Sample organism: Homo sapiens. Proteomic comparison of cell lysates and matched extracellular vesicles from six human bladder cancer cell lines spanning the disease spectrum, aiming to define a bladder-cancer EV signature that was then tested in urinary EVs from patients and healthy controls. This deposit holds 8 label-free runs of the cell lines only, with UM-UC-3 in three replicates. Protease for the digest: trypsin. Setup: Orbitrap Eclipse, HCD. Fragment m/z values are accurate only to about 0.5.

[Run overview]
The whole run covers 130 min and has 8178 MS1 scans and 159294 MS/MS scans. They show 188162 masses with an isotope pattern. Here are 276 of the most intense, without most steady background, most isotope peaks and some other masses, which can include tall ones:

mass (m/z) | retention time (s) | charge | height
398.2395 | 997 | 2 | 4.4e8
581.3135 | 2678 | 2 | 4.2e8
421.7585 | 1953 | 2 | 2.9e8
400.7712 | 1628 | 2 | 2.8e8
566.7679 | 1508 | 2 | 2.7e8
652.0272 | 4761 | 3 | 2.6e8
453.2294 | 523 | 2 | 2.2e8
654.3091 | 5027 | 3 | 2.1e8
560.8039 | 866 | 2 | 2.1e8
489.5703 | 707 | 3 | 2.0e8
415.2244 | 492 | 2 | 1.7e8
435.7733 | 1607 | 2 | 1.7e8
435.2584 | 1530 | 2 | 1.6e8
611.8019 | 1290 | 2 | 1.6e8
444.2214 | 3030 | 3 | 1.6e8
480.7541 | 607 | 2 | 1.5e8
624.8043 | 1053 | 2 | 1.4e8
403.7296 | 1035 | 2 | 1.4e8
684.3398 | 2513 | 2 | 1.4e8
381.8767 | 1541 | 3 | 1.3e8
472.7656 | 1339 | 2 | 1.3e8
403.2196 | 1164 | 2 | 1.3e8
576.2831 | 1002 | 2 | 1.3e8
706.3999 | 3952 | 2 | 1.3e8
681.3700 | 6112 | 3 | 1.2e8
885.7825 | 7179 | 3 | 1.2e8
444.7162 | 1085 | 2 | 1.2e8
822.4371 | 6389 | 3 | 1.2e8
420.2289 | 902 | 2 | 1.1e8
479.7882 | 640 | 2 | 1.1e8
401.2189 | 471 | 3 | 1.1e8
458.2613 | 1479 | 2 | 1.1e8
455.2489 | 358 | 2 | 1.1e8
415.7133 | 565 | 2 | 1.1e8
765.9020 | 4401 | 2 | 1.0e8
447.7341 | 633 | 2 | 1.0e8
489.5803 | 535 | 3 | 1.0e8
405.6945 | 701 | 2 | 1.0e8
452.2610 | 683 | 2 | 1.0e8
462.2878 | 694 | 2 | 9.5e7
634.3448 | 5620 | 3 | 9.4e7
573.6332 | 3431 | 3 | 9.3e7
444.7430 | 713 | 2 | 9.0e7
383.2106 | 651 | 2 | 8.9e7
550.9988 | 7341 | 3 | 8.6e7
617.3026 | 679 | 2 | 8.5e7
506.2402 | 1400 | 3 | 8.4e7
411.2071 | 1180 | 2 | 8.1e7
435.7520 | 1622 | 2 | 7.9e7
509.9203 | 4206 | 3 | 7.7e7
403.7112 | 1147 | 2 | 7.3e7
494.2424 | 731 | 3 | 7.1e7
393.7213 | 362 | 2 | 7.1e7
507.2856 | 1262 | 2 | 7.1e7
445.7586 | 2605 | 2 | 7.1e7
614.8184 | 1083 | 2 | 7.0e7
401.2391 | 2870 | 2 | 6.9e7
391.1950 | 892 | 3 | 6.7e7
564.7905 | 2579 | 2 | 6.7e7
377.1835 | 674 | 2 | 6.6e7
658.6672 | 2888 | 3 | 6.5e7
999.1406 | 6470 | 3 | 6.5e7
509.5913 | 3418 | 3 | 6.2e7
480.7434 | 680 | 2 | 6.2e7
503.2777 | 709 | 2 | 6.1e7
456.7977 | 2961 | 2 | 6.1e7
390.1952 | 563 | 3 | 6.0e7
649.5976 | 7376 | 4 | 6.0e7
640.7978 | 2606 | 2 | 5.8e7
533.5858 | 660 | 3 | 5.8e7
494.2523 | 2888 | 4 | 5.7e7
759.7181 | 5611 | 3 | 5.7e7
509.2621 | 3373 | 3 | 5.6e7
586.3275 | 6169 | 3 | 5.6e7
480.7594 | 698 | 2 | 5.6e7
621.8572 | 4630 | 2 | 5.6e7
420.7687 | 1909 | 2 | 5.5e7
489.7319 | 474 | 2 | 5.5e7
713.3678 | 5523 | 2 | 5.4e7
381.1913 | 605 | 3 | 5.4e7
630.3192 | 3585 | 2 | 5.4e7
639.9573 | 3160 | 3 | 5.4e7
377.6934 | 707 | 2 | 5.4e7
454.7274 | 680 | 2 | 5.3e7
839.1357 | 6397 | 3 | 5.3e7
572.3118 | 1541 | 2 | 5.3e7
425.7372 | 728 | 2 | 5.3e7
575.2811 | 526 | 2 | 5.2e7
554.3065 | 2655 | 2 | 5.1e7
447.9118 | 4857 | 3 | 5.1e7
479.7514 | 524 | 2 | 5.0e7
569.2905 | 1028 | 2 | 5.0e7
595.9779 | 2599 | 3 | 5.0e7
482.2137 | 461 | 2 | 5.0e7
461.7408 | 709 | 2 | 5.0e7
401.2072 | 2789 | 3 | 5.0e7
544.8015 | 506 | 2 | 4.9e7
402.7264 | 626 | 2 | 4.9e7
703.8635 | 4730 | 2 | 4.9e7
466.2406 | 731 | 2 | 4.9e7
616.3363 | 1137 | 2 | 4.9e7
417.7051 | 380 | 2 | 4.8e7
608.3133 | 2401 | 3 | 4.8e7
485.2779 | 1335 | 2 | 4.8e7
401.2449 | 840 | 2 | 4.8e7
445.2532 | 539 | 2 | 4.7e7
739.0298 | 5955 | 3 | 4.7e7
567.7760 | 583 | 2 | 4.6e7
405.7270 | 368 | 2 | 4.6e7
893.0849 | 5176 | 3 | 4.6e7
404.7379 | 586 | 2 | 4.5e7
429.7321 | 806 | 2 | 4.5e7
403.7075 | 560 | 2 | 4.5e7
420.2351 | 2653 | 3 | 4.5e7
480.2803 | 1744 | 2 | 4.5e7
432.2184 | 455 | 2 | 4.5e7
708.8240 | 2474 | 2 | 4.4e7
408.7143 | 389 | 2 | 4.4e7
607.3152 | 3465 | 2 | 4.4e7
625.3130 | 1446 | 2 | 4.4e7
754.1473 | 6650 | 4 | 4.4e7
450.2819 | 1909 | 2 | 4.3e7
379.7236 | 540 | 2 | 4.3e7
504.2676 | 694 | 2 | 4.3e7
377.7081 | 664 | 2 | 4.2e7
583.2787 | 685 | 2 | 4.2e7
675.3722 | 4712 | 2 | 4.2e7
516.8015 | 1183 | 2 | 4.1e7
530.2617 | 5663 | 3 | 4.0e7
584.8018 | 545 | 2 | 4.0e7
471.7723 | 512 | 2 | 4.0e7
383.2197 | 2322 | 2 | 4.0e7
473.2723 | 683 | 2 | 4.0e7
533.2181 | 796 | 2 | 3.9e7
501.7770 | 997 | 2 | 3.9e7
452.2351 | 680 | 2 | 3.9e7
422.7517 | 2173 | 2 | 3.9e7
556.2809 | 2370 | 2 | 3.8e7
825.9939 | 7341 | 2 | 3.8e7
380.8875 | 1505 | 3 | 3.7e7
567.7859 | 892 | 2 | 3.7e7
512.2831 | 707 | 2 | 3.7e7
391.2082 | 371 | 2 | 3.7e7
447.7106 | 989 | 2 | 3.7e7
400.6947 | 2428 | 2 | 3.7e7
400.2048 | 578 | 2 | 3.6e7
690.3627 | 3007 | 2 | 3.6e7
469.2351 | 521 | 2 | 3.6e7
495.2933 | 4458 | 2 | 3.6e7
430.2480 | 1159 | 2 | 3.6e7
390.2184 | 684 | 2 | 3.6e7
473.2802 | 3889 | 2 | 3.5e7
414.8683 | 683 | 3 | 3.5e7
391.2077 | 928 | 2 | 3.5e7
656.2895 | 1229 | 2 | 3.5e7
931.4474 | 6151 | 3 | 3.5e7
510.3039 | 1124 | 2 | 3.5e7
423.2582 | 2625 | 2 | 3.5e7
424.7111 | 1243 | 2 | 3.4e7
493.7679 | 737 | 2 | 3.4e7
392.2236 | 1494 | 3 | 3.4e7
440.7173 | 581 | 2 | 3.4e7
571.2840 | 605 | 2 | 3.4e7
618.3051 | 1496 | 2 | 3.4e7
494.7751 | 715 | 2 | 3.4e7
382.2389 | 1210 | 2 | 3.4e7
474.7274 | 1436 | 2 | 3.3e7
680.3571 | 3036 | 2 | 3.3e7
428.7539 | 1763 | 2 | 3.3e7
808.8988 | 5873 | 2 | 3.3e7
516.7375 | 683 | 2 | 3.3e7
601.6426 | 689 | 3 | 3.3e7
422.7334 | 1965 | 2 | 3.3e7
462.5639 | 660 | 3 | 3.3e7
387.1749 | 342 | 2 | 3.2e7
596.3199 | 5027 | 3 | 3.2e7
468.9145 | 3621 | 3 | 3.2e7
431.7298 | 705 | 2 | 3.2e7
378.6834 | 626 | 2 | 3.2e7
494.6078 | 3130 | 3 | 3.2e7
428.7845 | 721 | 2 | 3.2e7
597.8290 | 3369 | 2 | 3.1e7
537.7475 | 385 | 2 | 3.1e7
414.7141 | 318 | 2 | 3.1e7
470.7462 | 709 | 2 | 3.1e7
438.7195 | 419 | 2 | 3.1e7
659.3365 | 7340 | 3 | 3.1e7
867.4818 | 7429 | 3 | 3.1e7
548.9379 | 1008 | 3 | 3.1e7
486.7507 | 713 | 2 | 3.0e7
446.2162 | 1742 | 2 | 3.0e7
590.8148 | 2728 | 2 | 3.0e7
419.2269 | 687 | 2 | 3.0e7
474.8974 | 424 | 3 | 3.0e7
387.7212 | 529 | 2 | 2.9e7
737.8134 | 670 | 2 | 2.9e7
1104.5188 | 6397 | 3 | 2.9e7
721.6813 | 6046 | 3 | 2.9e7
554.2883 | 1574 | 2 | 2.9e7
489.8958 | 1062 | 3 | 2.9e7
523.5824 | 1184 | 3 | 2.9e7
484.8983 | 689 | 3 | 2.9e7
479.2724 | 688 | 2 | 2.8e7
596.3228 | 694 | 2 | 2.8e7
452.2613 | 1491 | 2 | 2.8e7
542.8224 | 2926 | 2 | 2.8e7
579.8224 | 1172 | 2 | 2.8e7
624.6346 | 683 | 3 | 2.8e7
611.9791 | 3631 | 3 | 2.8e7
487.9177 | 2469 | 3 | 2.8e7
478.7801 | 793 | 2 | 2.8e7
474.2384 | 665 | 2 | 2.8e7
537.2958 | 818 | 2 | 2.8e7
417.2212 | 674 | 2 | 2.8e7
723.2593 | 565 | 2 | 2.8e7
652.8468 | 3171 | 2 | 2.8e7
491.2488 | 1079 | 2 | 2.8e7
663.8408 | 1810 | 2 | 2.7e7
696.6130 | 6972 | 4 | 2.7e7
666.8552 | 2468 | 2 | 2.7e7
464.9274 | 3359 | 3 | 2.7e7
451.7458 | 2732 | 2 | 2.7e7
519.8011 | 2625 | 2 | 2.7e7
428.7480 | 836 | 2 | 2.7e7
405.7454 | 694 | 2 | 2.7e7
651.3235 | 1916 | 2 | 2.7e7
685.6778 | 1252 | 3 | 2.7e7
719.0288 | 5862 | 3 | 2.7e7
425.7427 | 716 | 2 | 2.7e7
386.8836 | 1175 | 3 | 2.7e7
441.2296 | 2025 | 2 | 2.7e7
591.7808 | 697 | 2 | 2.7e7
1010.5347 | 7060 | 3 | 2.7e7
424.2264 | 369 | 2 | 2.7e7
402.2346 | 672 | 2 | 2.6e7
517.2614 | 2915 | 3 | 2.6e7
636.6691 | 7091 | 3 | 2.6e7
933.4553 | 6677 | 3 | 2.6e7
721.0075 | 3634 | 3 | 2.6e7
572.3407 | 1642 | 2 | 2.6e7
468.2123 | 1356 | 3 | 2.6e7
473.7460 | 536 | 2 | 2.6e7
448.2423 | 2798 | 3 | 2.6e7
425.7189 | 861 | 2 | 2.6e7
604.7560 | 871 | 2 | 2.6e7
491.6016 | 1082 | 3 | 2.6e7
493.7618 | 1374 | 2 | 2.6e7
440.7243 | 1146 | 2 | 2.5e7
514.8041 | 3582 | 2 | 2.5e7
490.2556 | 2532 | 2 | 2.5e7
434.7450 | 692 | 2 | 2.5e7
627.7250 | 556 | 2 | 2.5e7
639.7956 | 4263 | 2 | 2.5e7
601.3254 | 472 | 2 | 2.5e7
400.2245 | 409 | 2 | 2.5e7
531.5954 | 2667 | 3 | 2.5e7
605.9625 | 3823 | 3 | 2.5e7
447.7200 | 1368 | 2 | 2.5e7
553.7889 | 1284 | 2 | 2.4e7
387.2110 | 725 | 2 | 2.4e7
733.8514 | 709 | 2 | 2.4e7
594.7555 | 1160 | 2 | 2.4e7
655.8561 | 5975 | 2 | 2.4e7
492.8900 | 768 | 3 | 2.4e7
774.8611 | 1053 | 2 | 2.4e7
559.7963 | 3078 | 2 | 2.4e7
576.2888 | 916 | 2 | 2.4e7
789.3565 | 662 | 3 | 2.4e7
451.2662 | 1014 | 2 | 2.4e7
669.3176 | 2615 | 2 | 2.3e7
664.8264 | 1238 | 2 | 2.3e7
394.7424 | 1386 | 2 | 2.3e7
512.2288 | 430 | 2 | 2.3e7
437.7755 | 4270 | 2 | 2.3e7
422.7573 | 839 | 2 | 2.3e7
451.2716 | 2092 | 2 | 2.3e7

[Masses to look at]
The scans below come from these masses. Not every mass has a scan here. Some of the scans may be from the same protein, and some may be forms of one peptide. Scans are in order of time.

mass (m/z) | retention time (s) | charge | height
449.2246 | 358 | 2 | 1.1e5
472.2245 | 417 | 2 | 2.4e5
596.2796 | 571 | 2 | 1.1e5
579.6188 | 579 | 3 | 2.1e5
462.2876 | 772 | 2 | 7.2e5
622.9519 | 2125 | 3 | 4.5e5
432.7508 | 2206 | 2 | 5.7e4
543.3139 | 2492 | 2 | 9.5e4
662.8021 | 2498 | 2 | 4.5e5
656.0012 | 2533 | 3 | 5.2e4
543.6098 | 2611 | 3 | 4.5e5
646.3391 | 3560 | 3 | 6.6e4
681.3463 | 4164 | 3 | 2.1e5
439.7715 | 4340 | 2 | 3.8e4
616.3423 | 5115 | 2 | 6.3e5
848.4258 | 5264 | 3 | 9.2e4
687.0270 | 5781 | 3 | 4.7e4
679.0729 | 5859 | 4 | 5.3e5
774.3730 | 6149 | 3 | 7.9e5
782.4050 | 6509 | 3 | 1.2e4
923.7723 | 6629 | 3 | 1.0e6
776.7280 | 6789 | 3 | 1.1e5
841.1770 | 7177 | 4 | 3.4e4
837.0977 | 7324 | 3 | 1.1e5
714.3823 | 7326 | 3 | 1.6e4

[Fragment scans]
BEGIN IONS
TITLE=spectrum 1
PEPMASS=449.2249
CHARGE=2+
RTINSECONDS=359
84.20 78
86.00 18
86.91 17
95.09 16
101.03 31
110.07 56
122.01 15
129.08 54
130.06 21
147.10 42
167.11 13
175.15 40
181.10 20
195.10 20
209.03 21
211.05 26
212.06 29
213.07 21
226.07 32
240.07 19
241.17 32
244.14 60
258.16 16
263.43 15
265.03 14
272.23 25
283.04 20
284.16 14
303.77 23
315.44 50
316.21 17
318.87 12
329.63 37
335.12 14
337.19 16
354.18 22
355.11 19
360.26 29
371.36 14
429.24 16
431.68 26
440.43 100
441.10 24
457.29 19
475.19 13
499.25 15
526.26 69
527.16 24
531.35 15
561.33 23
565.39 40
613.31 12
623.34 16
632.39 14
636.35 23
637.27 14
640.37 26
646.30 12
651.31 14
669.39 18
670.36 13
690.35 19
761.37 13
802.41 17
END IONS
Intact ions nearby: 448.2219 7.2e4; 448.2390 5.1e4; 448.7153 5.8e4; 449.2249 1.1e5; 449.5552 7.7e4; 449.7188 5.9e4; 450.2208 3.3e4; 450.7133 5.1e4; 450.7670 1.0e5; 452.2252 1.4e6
Ranking: {"QENPNAPK": "99%"}
From: tRNA-specific adenosine deaminase 2 (ADAT2, Q7Z6V5)
Peak labels: 147.10 y1, 244.14 y2, 429.24 y4, 526.26 y5, 640.37 y6, 258.16 b2, 129.08 y1-18, 226.07 y2-18, 623.34 y6-17, 240.07 b2-18, 241.17 b2-17, 354.18 b3-18, 636.35 b6-18, 101.03 a1, 440.43 precursor-18^2, 527.16 y5+i

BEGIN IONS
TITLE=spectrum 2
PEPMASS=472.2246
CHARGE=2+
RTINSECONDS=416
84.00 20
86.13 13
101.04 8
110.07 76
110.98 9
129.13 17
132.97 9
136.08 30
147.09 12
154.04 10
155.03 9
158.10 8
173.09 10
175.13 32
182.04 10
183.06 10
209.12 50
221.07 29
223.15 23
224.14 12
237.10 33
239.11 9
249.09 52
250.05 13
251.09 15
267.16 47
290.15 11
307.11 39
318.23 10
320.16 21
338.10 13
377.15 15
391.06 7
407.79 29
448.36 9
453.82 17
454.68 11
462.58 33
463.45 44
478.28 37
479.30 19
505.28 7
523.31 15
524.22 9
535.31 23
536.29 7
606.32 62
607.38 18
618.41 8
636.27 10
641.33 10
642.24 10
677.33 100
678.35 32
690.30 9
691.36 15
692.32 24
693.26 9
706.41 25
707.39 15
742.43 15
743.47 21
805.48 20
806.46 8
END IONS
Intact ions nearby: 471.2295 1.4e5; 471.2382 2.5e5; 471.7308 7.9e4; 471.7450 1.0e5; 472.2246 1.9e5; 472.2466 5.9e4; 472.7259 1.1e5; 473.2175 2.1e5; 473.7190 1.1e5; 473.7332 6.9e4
Ranking: {"EHAASLC[Carbamidomethyl]R": "95%"}
From: COMM domain-containing protein 4 (COMMD4, Q9H0A8)
Peak labels: 175.13 y1, 448.36 y3, 535.31 y4, 606.32 y5, 677.33 y6, 407.79 y7^2, 267.16 b2, 338.10 b3, 158.10 y1-17, 249.09 b2-18, 320.16 b3-18, 391.06 b4-18, 239.11 a2, 463.45 precursor-18^2, 86.13 L/I immonium, 110.07 H immonium, 536.29 y4+i, 607.38 y5+i, 678.35 y6+i

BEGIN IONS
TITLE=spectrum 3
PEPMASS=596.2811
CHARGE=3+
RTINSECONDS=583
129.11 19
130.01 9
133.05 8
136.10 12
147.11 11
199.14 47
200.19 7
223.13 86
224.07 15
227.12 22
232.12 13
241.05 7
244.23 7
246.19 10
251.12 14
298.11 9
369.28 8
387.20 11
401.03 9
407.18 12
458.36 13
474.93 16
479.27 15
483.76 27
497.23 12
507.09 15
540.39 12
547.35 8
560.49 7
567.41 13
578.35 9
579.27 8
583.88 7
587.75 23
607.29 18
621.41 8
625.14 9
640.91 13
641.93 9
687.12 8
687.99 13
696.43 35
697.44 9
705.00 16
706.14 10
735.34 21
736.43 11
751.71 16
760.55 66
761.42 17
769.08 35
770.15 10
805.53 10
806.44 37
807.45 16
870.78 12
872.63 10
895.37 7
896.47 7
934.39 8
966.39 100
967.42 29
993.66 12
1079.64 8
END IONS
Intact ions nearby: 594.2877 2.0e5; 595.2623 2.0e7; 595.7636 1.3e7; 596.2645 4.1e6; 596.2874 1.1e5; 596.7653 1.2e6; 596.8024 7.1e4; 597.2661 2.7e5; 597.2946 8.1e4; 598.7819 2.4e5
Ranking: {"SYQQNSAHTNHC[Carbamidomethyl]IVK": "99%"}
From: Protein timeless homolog (TIMELESS, Q9UNS1)
Peak labels: 147.11 y1, 246.19 y2, 1079.64 y9, 540.39 y9^2, 583.88 y10^2, 640.91 y11^2, 705.00 y12^2, 769.08 y13^2, 567.41 y14^3, 251.12 b2, 507.09 b4, 621.41 b5, 129.11 y1-18, 223.13 a2, 479.27 a4, 136.10 Y immonium

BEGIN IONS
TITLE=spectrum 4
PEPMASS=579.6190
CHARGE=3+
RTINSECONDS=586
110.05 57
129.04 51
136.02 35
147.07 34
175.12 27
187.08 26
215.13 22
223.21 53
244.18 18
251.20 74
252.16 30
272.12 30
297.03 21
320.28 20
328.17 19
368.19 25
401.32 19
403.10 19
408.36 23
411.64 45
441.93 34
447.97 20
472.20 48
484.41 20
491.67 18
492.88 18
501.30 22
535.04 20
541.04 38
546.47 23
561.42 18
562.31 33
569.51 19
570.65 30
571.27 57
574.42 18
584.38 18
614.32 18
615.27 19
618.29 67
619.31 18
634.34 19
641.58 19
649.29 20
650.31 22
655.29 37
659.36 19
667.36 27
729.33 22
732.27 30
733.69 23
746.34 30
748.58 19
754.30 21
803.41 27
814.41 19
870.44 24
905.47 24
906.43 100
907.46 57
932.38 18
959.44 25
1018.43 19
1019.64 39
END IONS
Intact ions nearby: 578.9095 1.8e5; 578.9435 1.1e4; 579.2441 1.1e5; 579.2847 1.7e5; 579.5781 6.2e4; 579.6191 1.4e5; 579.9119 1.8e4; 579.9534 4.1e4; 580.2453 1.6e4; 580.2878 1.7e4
Ranking: {"ETQPIFLGDESMEIK": "55%", "another sequence or form": "45%"}
From: BEN domain-containing protein 7 (BEND7, Q8N7W2), if the peptide is right
Peak labels: 147.07 y1, 641.58 y11^2, 754.30 y13^2, 501.30 b9^2, 129.04 y1-18

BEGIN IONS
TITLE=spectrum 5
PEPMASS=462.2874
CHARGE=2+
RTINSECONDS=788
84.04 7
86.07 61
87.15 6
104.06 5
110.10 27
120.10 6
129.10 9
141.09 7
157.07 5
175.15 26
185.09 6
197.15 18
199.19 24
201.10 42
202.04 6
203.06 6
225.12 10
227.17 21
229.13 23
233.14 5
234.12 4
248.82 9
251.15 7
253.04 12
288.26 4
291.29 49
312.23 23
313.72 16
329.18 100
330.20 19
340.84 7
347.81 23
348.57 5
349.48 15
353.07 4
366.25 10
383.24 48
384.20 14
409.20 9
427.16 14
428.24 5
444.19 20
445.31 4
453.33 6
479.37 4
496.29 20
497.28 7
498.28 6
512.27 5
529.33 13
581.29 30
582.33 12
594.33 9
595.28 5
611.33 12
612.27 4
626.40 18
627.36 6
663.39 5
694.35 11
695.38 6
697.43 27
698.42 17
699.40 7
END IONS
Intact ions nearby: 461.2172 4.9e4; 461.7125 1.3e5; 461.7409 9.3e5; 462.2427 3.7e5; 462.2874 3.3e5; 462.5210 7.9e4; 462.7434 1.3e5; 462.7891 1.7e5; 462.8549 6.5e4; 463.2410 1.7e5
Ranking: {"LISIAPGPR": "90%"}
From: CUB and sushi domain-containing protein 2 (CSMD2, Q7Z408)
Peak labels: 175.15 y1, 329.18 y3, 697.43 y7, 349.48 y7^2, 227.17 b2, 427.16 b4, 498.28 b5, 157.07 y1-18, 199.19 a2, 409.20 y4-17 or b4-18, 453.33 precursor-18^2, 428.24 b4+i

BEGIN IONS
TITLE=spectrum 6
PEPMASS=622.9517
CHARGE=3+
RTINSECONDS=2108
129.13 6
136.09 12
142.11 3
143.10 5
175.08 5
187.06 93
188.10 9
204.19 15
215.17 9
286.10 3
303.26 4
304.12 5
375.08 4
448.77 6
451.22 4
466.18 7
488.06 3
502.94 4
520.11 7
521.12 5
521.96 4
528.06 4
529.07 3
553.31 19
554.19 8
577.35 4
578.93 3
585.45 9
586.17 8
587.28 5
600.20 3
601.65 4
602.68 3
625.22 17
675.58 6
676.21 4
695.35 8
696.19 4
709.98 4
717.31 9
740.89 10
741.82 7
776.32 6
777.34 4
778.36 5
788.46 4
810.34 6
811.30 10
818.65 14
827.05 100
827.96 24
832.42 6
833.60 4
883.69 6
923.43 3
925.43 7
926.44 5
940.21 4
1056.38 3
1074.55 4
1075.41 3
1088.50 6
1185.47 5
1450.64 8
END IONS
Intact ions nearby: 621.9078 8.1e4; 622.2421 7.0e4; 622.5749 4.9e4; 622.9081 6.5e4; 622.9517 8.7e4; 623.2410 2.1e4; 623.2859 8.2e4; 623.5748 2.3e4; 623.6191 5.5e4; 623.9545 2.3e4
Ranking: {"TIGDMFQNQDRNQDGK": "99%"}
From: Peptidyl-prolyl cis-trans isomerase FKBP10 (FKBP10, Q96AY3)
Peak labels: 204.19 y2, 717.31 y6, 1074.55 y9, 675.58 y11^2, 740.89 y12^2, 827.05 y14^2, 883.69 y15^2, 215.17 b2, 129.13 y1-18, 776.32 b7-17, 187.06 a2, 777.34 b7-17+i, 1075.41 y9+i

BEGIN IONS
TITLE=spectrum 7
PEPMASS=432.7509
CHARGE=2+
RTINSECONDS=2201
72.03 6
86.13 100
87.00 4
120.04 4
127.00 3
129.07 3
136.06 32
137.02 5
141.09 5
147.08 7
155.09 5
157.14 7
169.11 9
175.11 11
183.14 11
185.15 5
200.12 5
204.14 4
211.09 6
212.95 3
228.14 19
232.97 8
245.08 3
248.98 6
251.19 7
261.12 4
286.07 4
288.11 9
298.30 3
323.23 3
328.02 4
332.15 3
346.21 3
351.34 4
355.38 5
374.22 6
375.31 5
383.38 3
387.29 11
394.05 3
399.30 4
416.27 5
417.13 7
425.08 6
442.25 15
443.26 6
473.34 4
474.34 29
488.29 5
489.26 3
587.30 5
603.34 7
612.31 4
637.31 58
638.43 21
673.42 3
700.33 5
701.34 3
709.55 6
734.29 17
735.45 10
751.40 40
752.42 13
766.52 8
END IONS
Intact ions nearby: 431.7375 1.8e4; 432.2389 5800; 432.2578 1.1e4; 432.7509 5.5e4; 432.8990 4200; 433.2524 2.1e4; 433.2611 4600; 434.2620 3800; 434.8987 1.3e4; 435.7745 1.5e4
Ranking: {"INYSVLR": "99%"}
From: Transcription factor IIIB 90 kDa subunit (BRF1, Q92994)
Peak labels: 175.11 y1, 288.11 y2, 387.29 y3, 474.34 y4, 637.31 y5, 751.40 y6, 228.14 b2, 157.14 y1-18, 734.29 y6-17, 211.09 b2-17, 374.22 b3-17, 673.42 b6-17, 200.12 a2, 72.03 V immonium, 136.06 Y immonium, 638.43 y5+i, 735.45 y6-17+i, 752.42 y6+i

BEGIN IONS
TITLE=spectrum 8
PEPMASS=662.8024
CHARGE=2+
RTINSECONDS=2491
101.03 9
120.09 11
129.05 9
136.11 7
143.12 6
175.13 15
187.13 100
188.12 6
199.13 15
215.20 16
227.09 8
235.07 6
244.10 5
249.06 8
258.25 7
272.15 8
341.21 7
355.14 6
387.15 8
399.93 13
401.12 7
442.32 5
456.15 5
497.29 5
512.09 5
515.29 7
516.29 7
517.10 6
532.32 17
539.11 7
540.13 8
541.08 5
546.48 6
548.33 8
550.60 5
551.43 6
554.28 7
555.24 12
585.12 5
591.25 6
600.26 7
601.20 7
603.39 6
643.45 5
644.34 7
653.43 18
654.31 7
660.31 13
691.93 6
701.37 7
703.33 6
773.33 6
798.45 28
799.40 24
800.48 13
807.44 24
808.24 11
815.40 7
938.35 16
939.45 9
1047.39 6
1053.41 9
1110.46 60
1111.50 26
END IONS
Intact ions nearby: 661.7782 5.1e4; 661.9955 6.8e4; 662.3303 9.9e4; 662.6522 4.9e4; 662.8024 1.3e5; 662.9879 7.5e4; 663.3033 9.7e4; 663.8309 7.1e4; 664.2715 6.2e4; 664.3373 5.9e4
Compared with scan 6, this peptide measures about 542.24 Da lighter. Recurring here: that scan's b2. Shifted by that mass: scan 6's y6 to 175.13 (y1 here), y9 to 532.32 (y4 here).
Ranking: {"TIGDMFQNQDR": "99%"}
From: Peptidyl-prolyl cis-trans isomerase FKBP10 (FKBP10, Q96AY3)
Peak labels: 175.13 y1, 532.32 y4, 660.31 y5, 807.44 y6, 938.35 y7, 1053.41 y8, 1110.46 y9, 215.20 b2, 387.15 b4, 515.29 y4-17, 187.13 a2, 244.10 a3, 120.09 F immonium, 808.24 y6+i, 939.45 y7+i, 1111.50 y9+i

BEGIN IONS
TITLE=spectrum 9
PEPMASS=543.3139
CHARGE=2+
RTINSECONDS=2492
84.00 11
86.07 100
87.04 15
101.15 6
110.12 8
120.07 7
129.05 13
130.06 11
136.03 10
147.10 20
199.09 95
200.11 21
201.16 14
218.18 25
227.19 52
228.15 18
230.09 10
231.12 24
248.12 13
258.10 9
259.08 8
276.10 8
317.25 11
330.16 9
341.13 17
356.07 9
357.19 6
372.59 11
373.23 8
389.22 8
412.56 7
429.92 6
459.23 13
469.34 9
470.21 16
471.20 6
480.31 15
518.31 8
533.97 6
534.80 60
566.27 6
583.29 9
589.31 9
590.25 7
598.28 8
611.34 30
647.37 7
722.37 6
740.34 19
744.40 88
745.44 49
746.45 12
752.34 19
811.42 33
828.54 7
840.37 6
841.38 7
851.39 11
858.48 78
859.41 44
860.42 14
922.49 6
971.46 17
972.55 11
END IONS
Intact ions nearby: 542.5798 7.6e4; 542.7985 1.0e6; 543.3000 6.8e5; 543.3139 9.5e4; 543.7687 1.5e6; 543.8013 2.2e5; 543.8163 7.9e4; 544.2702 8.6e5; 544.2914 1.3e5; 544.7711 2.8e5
Ranking: {"NLLELEVQK": "70%", "NLLLDELQK": "30%"}
From: Outer kinetochore KNL1 complex subunit KNL1 (KNL1, Q8NG31), if the peptide is right
Peak labels, assuming the first: 147.10 y1, 373.23 y6^2, 858.48 y7, 429.92 y7^2, 971.46 y8, 228.15 b2, 341.13 b3, 470.21 b4, 583.29 b5, 811.42 b7, 129.05 y1-18, 258.10 y2-17, 840.37 y7-18, 841.38 y7-17, 566.27 b5-17, 922.49 b8-17, 86.07 L/I immonium, 471.20 b4+i, 859.41 y7+i, 972.55 y8+i

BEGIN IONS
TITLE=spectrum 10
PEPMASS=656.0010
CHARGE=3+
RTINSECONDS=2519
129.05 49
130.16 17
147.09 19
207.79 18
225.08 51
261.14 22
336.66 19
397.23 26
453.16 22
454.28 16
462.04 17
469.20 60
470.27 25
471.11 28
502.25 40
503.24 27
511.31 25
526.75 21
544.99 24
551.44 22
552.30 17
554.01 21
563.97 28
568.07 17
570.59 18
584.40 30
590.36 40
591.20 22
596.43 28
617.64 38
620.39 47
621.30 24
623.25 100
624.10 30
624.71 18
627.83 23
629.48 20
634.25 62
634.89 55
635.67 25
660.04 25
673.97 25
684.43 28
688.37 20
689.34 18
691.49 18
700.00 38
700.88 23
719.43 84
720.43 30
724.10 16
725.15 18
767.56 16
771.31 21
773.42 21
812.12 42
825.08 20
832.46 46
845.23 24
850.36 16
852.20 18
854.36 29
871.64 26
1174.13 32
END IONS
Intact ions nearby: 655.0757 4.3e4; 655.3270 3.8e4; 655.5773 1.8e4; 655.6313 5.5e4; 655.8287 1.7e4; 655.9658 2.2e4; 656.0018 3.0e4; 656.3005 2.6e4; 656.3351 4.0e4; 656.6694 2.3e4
Ranking: {"SHDLKPN[Deamidated]GGNILVTEENK": "95%"}
From: E3 ubiquitin-protein ligase Itchy homolog (ITCH, Q96J02)
Peak labels: 147.09 y1, 261.14 y2, 620.39 y5, 719.43 y6, 832.46 y7, 871.64 y16^2, 225.08 b2, 453.16 b4, 397.23 b7^2, 850.36 b8, 511.31 b10^2, 568.07 b11^2, 624.71 b12^2, 673.97 b13^2, 129.05 y1-18, 502.25 b10-18^2 or y4-17, 621.30 y5+i, 720.43 y6+i

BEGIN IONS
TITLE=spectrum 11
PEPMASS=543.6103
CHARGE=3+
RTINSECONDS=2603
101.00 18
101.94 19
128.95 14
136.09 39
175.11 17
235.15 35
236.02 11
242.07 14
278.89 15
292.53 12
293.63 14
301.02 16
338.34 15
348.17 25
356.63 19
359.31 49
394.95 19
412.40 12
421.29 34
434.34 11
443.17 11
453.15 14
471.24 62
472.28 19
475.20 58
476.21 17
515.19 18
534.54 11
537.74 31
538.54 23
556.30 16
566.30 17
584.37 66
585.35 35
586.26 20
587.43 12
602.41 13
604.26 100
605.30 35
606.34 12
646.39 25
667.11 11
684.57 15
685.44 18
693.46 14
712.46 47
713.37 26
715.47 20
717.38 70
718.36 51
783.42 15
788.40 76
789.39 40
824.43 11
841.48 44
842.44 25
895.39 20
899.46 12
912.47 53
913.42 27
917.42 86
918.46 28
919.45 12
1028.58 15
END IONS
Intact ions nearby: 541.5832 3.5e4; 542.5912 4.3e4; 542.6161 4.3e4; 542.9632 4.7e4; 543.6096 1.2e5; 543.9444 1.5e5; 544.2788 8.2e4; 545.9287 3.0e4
Ranking: {"ERGQLQEAIEHYR": "99%"}
From: UDP-N-acetylglucosamine--peptide N-acetylglucosaminyltransferase 110 kDa subunit (OGT, O15294)
Peak labels: 175.11 y1, 338.34 y2, 475.20 y3, 604.26 y4, 717.38 y5, 359.31 y5^2, 788.40 y6, 394.95 y6^2, 917.42 y7, 471.24 b4, 584.37 b5, 712.46 b6, 356.63 b6^2, 841.48 b7, 421.29 b7^2, 912.47 b8, 646.39 b11^2, 899.46 y7-18, 453.15 b4-18, 566.30 b5-18, 412.40 b7-18^2, 556.30 a5, 537.74 precursor-18^3, 136.09 Y immonium, 472.28 b4+i, 476.21 y3+i, 605.30 y4+i, 713.37 b6+i, 789.39 y6+i, 842.44 b7+i, 913.42 b8+i, 918.46 y7+i

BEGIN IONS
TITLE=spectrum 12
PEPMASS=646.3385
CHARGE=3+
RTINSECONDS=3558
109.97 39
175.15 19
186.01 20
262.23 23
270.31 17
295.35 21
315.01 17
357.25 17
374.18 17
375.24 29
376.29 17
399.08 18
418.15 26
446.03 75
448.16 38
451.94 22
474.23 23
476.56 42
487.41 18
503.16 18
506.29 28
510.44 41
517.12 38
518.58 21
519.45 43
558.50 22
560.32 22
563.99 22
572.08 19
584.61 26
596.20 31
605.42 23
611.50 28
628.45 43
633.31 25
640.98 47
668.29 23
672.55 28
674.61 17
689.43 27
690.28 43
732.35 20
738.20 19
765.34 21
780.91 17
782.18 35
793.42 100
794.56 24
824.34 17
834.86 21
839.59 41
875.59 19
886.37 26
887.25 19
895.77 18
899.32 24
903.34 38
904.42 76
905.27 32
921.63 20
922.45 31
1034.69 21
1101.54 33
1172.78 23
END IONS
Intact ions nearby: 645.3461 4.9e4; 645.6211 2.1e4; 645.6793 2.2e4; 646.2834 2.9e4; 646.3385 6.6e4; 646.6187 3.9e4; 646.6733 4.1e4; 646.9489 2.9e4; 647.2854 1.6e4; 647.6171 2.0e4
Ranking: {"RLC[Carbamidomethyl]PTHADSLNNLANIK": "99%"}
From: UDP-N-acetylglucosamine--peptide N-acetylglucosaminyltransferase 110 kDa subunit (OGT, O15294)
Peak labels: 374.18 y3, 558.50 y5, 672.55 y6, 1101.54 y10, 1172.78 y11, 834.86 y15^2, 270.31 b2, 628.45 b5, 315.01 b5^2, 765.34 b6, 476.56 b8^2, 633.31 b11^2, 690.28 b12^2, 839.59 b15^2, 560.32 b15^3, 357.25 y3-17, 738.20 b13-18^2, 109.97 H immonium

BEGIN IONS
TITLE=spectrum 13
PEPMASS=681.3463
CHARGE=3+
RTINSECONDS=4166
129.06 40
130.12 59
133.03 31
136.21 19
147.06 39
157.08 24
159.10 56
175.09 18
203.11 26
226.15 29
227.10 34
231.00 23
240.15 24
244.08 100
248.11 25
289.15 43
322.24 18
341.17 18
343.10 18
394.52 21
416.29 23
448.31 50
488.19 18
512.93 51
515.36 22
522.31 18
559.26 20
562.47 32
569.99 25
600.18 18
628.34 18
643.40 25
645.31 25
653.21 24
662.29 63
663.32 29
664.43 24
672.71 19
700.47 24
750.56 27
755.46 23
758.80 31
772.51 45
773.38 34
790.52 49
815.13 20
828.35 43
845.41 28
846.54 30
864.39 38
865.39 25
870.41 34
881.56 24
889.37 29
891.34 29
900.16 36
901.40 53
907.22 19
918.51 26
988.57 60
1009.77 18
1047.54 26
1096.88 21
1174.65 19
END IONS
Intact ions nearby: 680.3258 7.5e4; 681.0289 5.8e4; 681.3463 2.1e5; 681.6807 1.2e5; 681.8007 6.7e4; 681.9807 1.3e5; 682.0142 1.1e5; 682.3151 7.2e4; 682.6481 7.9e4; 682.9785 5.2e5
Ranking: {"DQVAIHEAMEQQTISITK": "99%"}
From: DNA replication licensing factor MCM6 (MCM6, Q14566)
Peak labels: 147.06 y1, 248.11 y2, 448.31 y4, 662.29 y6, 790.52 y7, 918.51 y8, 1047.54 y9, 758.80 y13^2, 815.13 y14^2, 900.16 y16^2, 244.08 b2, 343.10 b3, 864.39 b8, 129.06 y1-18, 130.12 y1-17, 515.36 y9-18^2, 226.15 b2-18, 227.10 b2-17, 889.37 b16-17^2 or b16-18^2, 663.32 y6+i, 865.39 b8+i

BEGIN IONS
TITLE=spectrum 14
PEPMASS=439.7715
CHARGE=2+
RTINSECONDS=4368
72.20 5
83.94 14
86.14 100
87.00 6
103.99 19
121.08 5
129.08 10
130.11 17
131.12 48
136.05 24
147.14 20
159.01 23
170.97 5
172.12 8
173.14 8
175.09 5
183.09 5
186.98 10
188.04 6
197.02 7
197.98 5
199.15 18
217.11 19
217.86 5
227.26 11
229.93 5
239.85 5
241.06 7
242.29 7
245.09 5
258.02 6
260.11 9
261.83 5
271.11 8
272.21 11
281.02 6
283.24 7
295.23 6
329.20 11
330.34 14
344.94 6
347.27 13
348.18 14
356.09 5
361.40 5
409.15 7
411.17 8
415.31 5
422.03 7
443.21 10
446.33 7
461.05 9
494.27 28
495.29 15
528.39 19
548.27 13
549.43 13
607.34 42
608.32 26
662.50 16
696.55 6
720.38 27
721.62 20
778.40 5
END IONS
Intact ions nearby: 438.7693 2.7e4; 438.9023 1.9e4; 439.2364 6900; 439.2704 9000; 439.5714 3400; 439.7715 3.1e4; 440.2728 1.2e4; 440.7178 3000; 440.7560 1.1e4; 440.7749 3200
Ranking: {"SAIIFSIK": "85%", "ASLIFSLK": "5%"}
Peak labels, assuming the first: 147.14 y1, 260.11 y2, 347.27 y3, 494.27 y4, 607.34 y5, 720.38 y6, 159.01 b2, 272.21 b3, 129.08 y1-18, 130.11 y1-17, 329.20 y3-18, 131.12 a2, 86.14 L/I immonium

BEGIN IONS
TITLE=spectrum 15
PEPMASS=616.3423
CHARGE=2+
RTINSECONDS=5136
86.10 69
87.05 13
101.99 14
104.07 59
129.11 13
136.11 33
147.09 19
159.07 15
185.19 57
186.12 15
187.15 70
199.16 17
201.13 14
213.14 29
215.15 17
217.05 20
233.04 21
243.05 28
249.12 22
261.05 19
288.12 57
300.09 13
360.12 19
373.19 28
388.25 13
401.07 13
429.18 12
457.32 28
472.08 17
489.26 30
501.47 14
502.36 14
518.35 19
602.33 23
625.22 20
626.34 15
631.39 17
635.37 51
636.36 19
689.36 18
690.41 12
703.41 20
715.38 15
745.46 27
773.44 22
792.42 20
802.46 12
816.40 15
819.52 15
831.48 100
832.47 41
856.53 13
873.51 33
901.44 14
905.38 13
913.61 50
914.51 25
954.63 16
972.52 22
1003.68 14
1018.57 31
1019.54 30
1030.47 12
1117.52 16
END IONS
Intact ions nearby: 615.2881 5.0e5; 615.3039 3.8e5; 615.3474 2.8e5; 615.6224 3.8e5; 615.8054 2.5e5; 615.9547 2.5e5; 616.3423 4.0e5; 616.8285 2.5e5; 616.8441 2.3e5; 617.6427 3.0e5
Ranking: {"LVSELWDAGIK via the M+1 peak": "90%"}
From: Histidine--tRNA ligase, cytoplasmic (HARS1, P12081)
Peak labels: 147.09 y1, 388.25 y4, 689.36 y6, 802.46 y7, 1018.57 y9, 1117.52 y10, 213.14 b2, 300.09 b3, 429.18 b4, 129.11 y1-18, 185.19 a2, 159.07 W immonium

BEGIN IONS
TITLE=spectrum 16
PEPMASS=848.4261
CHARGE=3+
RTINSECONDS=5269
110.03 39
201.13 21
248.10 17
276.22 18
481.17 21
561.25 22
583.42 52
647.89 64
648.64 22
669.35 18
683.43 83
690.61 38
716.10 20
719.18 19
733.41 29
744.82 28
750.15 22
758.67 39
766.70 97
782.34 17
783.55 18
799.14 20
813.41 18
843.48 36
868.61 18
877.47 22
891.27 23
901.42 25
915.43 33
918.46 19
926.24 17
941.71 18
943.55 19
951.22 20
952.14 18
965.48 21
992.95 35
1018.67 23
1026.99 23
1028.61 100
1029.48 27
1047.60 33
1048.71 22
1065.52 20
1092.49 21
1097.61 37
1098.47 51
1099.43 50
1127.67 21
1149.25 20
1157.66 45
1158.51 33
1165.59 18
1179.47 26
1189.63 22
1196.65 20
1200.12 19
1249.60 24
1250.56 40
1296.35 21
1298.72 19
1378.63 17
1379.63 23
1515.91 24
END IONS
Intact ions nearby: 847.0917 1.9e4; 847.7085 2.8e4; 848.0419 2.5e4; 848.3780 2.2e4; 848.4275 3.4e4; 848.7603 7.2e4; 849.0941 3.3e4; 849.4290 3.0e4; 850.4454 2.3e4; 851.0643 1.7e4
Against scan 13, this peptide measures about 501.24 Da heavier. The peaks in common include that scan's y2, y8, y9 and y13^2.
Ranking: {"MDVRDQVAIHEAMEQQTISITK": "99%"}
From: DNA replication licensing factor MCM6 (MCM6, Q14566)
Peak labels: 248.10 y2, 561.25 y5, 918.46 y8, 1047.60 y9, 1249.60 y11, 1378.63 y12, 1515.91 y13, 758.67 y13^2, 1149.25 y20^2, 766.70 y20^3, 915.43 b8, 1028.61 b9, 1165.59 b10, 583.42 b10^2, 647.89 b11^2, 683.43 b12^2, 813.41 b14^2, 877.47 b15^2, 941.71 b16^2, 1092.49 b19^2, 868.61 b15-18^2, 110.03 H immonium, 1029.48 b9+i

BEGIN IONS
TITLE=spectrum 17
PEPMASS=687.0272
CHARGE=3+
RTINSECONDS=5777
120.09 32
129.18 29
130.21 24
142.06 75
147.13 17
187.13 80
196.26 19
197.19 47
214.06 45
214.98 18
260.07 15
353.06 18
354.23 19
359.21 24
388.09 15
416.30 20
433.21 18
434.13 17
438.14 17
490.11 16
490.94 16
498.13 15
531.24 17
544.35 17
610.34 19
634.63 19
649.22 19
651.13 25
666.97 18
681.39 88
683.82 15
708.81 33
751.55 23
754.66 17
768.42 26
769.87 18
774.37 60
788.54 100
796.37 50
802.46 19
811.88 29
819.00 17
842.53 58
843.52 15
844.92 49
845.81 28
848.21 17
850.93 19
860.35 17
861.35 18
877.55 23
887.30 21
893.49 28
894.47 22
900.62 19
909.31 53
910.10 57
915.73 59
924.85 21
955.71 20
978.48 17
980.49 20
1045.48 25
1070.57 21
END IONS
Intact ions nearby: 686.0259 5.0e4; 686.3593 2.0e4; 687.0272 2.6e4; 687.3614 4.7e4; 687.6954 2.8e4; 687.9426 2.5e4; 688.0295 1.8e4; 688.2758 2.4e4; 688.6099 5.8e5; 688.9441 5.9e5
Ranking: {"QIEIC[Carbamidomethyl]NRLEEPGNFVLK": "99%"}
From: Nesprin-2 (SYNE2, Q8WXH0)
Peak labels: 147.13 y1, 260.07 y2, 359.21 y3, 774.37 y7, 708.81 y12^2, 788.54 y13^2, 844.92 y14^2, 909.31 y15^2, 850.93 b14^2, 129.18 y1-18, 354.23 b3-17, 768.42 b13-18^2, 214.06 a2, 900.62 b15^2 or y15-18^2, 681.39 precursor-18^3, 120.09 F immonium

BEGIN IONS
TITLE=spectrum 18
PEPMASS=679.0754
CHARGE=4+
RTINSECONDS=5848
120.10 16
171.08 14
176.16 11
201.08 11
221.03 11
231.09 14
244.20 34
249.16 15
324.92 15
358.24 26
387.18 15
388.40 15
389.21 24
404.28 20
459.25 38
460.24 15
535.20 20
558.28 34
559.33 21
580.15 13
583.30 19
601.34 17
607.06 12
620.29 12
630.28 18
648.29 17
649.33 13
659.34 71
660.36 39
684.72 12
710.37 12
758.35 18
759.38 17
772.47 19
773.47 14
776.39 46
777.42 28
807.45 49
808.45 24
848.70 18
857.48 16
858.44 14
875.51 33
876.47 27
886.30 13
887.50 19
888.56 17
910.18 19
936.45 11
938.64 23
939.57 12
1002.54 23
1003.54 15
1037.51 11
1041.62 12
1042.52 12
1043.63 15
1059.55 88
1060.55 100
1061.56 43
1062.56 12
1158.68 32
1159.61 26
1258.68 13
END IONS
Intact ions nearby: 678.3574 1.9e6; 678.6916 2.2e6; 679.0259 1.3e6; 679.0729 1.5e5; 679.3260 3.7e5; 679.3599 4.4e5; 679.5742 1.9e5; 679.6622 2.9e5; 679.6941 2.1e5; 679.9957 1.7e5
Ranking: unidentified

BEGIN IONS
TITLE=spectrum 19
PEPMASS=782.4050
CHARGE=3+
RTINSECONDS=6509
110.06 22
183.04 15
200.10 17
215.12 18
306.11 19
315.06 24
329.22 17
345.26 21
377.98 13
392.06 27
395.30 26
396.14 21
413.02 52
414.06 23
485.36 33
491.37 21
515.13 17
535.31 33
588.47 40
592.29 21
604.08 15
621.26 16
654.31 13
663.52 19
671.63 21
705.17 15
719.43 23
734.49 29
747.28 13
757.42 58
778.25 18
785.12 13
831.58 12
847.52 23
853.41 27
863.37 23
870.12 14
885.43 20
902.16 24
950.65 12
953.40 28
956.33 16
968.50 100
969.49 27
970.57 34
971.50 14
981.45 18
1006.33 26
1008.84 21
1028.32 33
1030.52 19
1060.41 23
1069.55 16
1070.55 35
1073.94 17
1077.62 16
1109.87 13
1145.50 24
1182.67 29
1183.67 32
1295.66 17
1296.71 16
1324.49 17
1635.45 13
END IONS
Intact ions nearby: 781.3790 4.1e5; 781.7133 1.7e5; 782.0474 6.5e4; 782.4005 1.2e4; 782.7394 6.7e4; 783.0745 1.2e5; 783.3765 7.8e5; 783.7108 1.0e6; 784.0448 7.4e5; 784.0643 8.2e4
Ranking: {"QAETLTQDYIITPHALPMFR": "90%"}
From: WD repeat-containing protein 70 (WDR70, Q9NW82)
Peak labels: 663.52 y5, 734.49 y6, 968.50 y8, 1069.55 y9, 535.31 y9^2, 1182.67 y10, 592.29 y10^2, 395.30 y10^3, 1295.66 y11, 902.16 y15^2, 1073.94 y18^2, 200.10 b2, 329.22 b3, 853.41 y7-18, 183.04 b2-17, 1145.50 b10-18, 110.06 H immonium, 969.49 y8+i, 1296.71 y11+i

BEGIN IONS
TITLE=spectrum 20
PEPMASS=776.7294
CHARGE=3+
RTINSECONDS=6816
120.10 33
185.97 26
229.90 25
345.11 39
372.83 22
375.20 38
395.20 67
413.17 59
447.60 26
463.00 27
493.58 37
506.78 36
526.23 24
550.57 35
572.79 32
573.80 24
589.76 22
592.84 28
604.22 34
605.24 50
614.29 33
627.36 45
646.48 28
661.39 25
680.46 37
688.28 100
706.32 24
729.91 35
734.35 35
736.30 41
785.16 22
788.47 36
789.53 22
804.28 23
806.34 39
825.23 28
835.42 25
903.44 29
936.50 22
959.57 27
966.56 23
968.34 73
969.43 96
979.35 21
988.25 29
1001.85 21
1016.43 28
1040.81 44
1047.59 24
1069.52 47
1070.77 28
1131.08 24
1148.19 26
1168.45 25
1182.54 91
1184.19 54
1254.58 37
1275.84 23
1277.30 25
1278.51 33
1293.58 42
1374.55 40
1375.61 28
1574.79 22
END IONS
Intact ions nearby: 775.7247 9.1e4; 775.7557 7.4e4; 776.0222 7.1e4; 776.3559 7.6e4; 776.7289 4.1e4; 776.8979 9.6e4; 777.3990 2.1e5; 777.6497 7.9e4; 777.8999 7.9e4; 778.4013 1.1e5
Compared with scan 19, the neutral mass is about 17.03 Da lighter. Recurring here: scan 19's y6, y8, y9 and y10.
Ranking: {"[Gln->pyro-Glu]-QAETLTQDYIITPHALPMFR": "90%"}
From: WD repeat-containing protein 70 (WDR70, Q9NW82)
Peak labels: 734.35 y6, 968.34 y8, 1069.52 y9, 1182.54 y10, 413.17 b4, 526.23 b5, 627.36 b6, 1016.43 b9-17, 395.20 y10^3 or b4-18, 120.10 F immonium

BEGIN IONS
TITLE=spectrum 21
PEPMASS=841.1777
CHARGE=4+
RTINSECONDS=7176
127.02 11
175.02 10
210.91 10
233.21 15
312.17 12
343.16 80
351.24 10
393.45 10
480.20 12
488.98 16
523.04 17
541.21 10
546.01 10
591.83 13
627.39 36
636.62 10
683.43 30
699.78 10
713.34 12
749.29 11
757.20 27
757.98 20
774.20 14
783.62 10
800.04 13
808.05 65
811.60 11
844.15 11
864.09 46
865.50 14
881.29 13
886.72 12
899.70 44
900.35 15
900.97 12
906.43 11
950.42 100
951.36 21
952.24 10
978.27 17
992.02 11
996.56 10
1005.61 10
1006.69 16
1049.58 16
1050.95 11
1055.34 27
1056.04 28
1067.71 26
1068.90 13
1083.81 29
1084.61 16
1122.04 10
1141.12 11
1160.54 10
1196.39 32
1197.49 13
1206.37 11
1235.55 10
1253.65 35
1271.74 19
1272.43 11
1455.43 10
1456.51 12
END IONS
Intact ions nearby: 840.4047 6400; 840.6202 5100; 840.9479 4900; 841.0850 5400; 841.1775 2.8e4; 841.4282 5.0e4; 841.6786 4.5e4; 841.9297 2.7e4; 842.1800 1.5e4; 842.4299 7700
Ranking: {"GTGGGPGGPEGGDAEGPITALTFLYLPRPPADPAR": "99%"}
From: Solute carrier family 12 member 9 (SLC12A9, Q9BXP2)
Peak labels: 175.02 y1, 343.16 y3, 488.98 y9^2, 683.43 y12^2, 757.20 y13^2, 864.09 y15^2, 899.70 y16^2, 950.42 y17^2, 1006.69 y18^2, 1055.34 y19^2, 1083.81 y20^2, 541.21 b8, 881.29 b12, 996.56 b13, 1196.39 b15, 1253.65 b16, 312.17 b5-18, 749.29 b10-18, 1049.58 b14-18 or y32^3, 1235.55 b16-18 or y11-17, 1197.49 b15+i

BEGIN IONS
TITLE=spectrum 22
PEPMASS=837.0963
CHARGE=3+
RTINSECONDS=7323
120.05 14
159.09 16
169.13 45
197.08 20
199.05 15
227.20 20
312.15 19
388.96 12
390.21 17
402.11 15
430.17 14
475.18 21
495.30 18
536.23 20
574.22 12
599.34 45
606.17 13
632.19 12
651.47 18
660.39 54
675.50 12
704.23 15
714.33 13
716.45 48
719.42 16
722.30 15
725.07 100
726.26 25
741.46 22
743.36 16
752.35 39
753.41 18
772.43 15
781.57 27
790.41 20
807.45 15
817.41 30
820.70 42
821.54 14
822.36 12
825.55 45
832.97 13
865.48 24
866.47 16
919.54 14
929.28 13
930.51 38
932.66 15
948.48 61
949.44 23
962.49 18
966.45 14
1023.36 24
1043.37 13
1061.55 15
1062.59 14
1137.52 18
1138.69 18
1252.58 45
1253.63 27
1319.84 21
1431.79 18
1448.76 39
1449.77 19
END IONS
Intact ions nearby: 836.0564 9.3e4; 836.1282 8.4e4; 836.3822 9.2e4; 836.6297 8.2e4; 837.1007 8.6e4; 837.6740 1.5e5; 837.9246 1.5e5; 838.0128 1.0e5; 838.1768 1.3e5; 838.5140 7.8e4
Ranking: {"GTDGVEYLLIPVDNGTLTDFLEK": "99%"}
From: Origin recognition complex subunit 2 (ORC2, Q13416)
Peak labels: 536.23 y4, 752.35 y6, 865.48 y7, 966.45 y8, 1137.52 y10, 1252.58 y11, 1448.76 y13, 725.07 y13^2, 781.57 y14^2, 159.09 b2, 430.17 b5, 722.30 b7, 948.48 b9, 1061.55 b10, 704.23 b7-18, 817.41 b8-18, 772.43 b15^2 or y14-18^2, 120.05 F immonium, 753.41 y6+i, 866.47 y7+i, 1253.63 y11+i, 1449.77 y13+i

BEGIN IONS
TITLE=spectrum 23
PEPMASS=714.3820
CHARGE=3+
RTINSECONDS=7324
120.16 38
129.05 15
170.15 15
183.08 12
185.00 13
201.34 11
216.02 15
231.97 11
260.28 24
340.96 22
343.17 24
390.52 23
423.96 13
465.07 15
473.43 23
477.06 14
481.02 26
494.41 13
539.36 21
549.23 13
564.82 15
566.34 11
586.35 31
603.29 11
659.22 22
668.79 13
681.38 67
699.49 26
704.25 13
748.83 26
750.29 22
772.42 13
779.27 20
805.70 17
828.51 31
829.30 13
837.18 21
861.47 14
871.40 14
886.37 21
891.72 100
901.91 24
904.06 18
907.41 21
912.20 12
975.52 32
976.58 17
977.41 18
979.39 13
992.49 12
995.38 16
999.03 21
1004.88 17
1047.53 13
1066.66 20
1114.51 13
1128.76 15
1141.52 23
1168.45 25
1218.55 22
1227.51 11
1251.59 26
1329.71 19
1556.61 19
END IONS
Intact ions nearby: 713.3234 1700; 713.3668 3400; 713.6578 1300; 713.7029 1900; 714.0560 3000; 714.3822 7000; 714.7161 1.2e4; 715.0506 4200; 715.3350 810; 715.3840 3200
Ranking: {"WPNPDAPISSTFELINVIK": "90%"}
From: Receptor-type tyrosine-protein phosphatase gamma (PTPRG, P23470)
Peak labels: 260.28 y2, 473.43 y4, 586.35 y5, 699.49 y6, 828.51 y7, 975.52 y8, 681.38 b6, 129.05 y1-18, 481.02 b9-18^2, 1047.53 b10-18, 891.72 b8 or b16^2, 120.16 F immonium, 976.58 y8+i

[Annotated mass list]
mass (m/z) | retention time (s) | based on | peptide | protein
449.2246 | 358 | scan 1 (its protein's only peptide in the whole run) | QENPNAPK | ADAT2 (rests on one peptide)
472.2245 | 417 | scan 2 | EHAASLC[Carbamidomethyl]R | COMMD4
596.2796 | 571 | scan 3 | SYQQNSAHTNHC[Carbamidomethyl]IVK | TIMELESS
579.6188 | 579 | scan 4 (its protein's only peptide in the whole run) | ETQPIFLGDESMEIK (uncertain) | BEND7, if the peptide is right (rests on one peptide)
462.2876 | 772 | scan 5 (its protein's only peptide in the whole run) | LISIAPGPR | CSMD2 (rests on one peptide)
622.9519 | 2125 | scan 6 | TIGDMFQNQDRNQDGK | FKBP10
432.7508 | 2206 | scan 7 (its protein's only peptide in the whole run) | INYSVLR | BRF1 (rests on one peptide)
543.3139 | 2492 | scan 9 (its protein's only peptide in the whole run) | NLLELEVQK (uncertain) | KNL1, if the peptide is right (rests on one peptide)
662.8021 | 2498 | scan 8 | TIGDMFQNQDR | FKBP10
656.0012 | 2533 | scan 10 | SHDLKPN[Deamidated]GGNILVTEENK | ITCH
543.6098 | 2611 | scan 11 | ERGQLQEAIEHYR | OGT
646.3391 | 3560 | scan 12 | RLC[Carbamidomethyl]PTHADSLNNLANIK | OGT
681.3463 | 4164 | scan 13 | DQVAIHEAMEQQTISITK | MCM6
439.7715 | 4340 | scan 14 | SAIIFSIK | -
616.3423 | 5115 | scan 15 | LVSELWDAGIK via the M+1 peak | HARS1
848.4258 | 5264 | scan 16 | MDVRDQVAIHEAMEQQTISITK | MCM6
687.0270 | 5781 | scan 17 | QIEIC[Carbamidomethyl]NRLEEPGNFVLK | SYNE2
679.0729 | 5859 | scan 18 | unassigned | -
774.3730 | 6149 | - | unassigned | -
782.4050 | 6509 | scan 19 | QAETLTQDYIITPHALPMFR | WDR70
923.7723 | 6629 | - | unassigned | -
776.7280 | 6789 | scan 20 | [Gln->pyro-Glu]-QAETLTQDYIITPHALPMFR | WDR70
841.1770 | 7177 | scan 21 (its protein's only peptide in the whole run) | GTGGGPGGPEGGDAEGPITALTFLYLPRPPADPAR | SLC12A9 (rests on one peptide)
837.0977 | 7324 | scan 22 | GTDGVEYLLIPVDNGTLTDFLEK | ORC2
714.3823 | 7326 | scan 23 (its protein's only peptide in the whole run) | WPNPDAPISSTFELINVIK | PTPRG (rests on one peptide)

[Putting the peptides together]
- Scans 6 and 8: 2 peptides of Peptidyl-prolyl cis-trans isomerase FKBP10 (FKBP10, Q96AY3). These scans cover residues 546-561 of its 582 residues.
- Scans 11 and 12: 2 peptides of UDP-N-acetylglucosamine--peptide N-acetylglucosaminyltransferase 110 kDa subunit (OGT, O15294). These scans cover residues 101-113 and 321-337 of its 1046 residues.
- Scans 13 and 16: 2 peptides of DNA replication licensing factor MCM6 (MCM6, Q14566). These scans cover residues 465-486 of its 821 residues.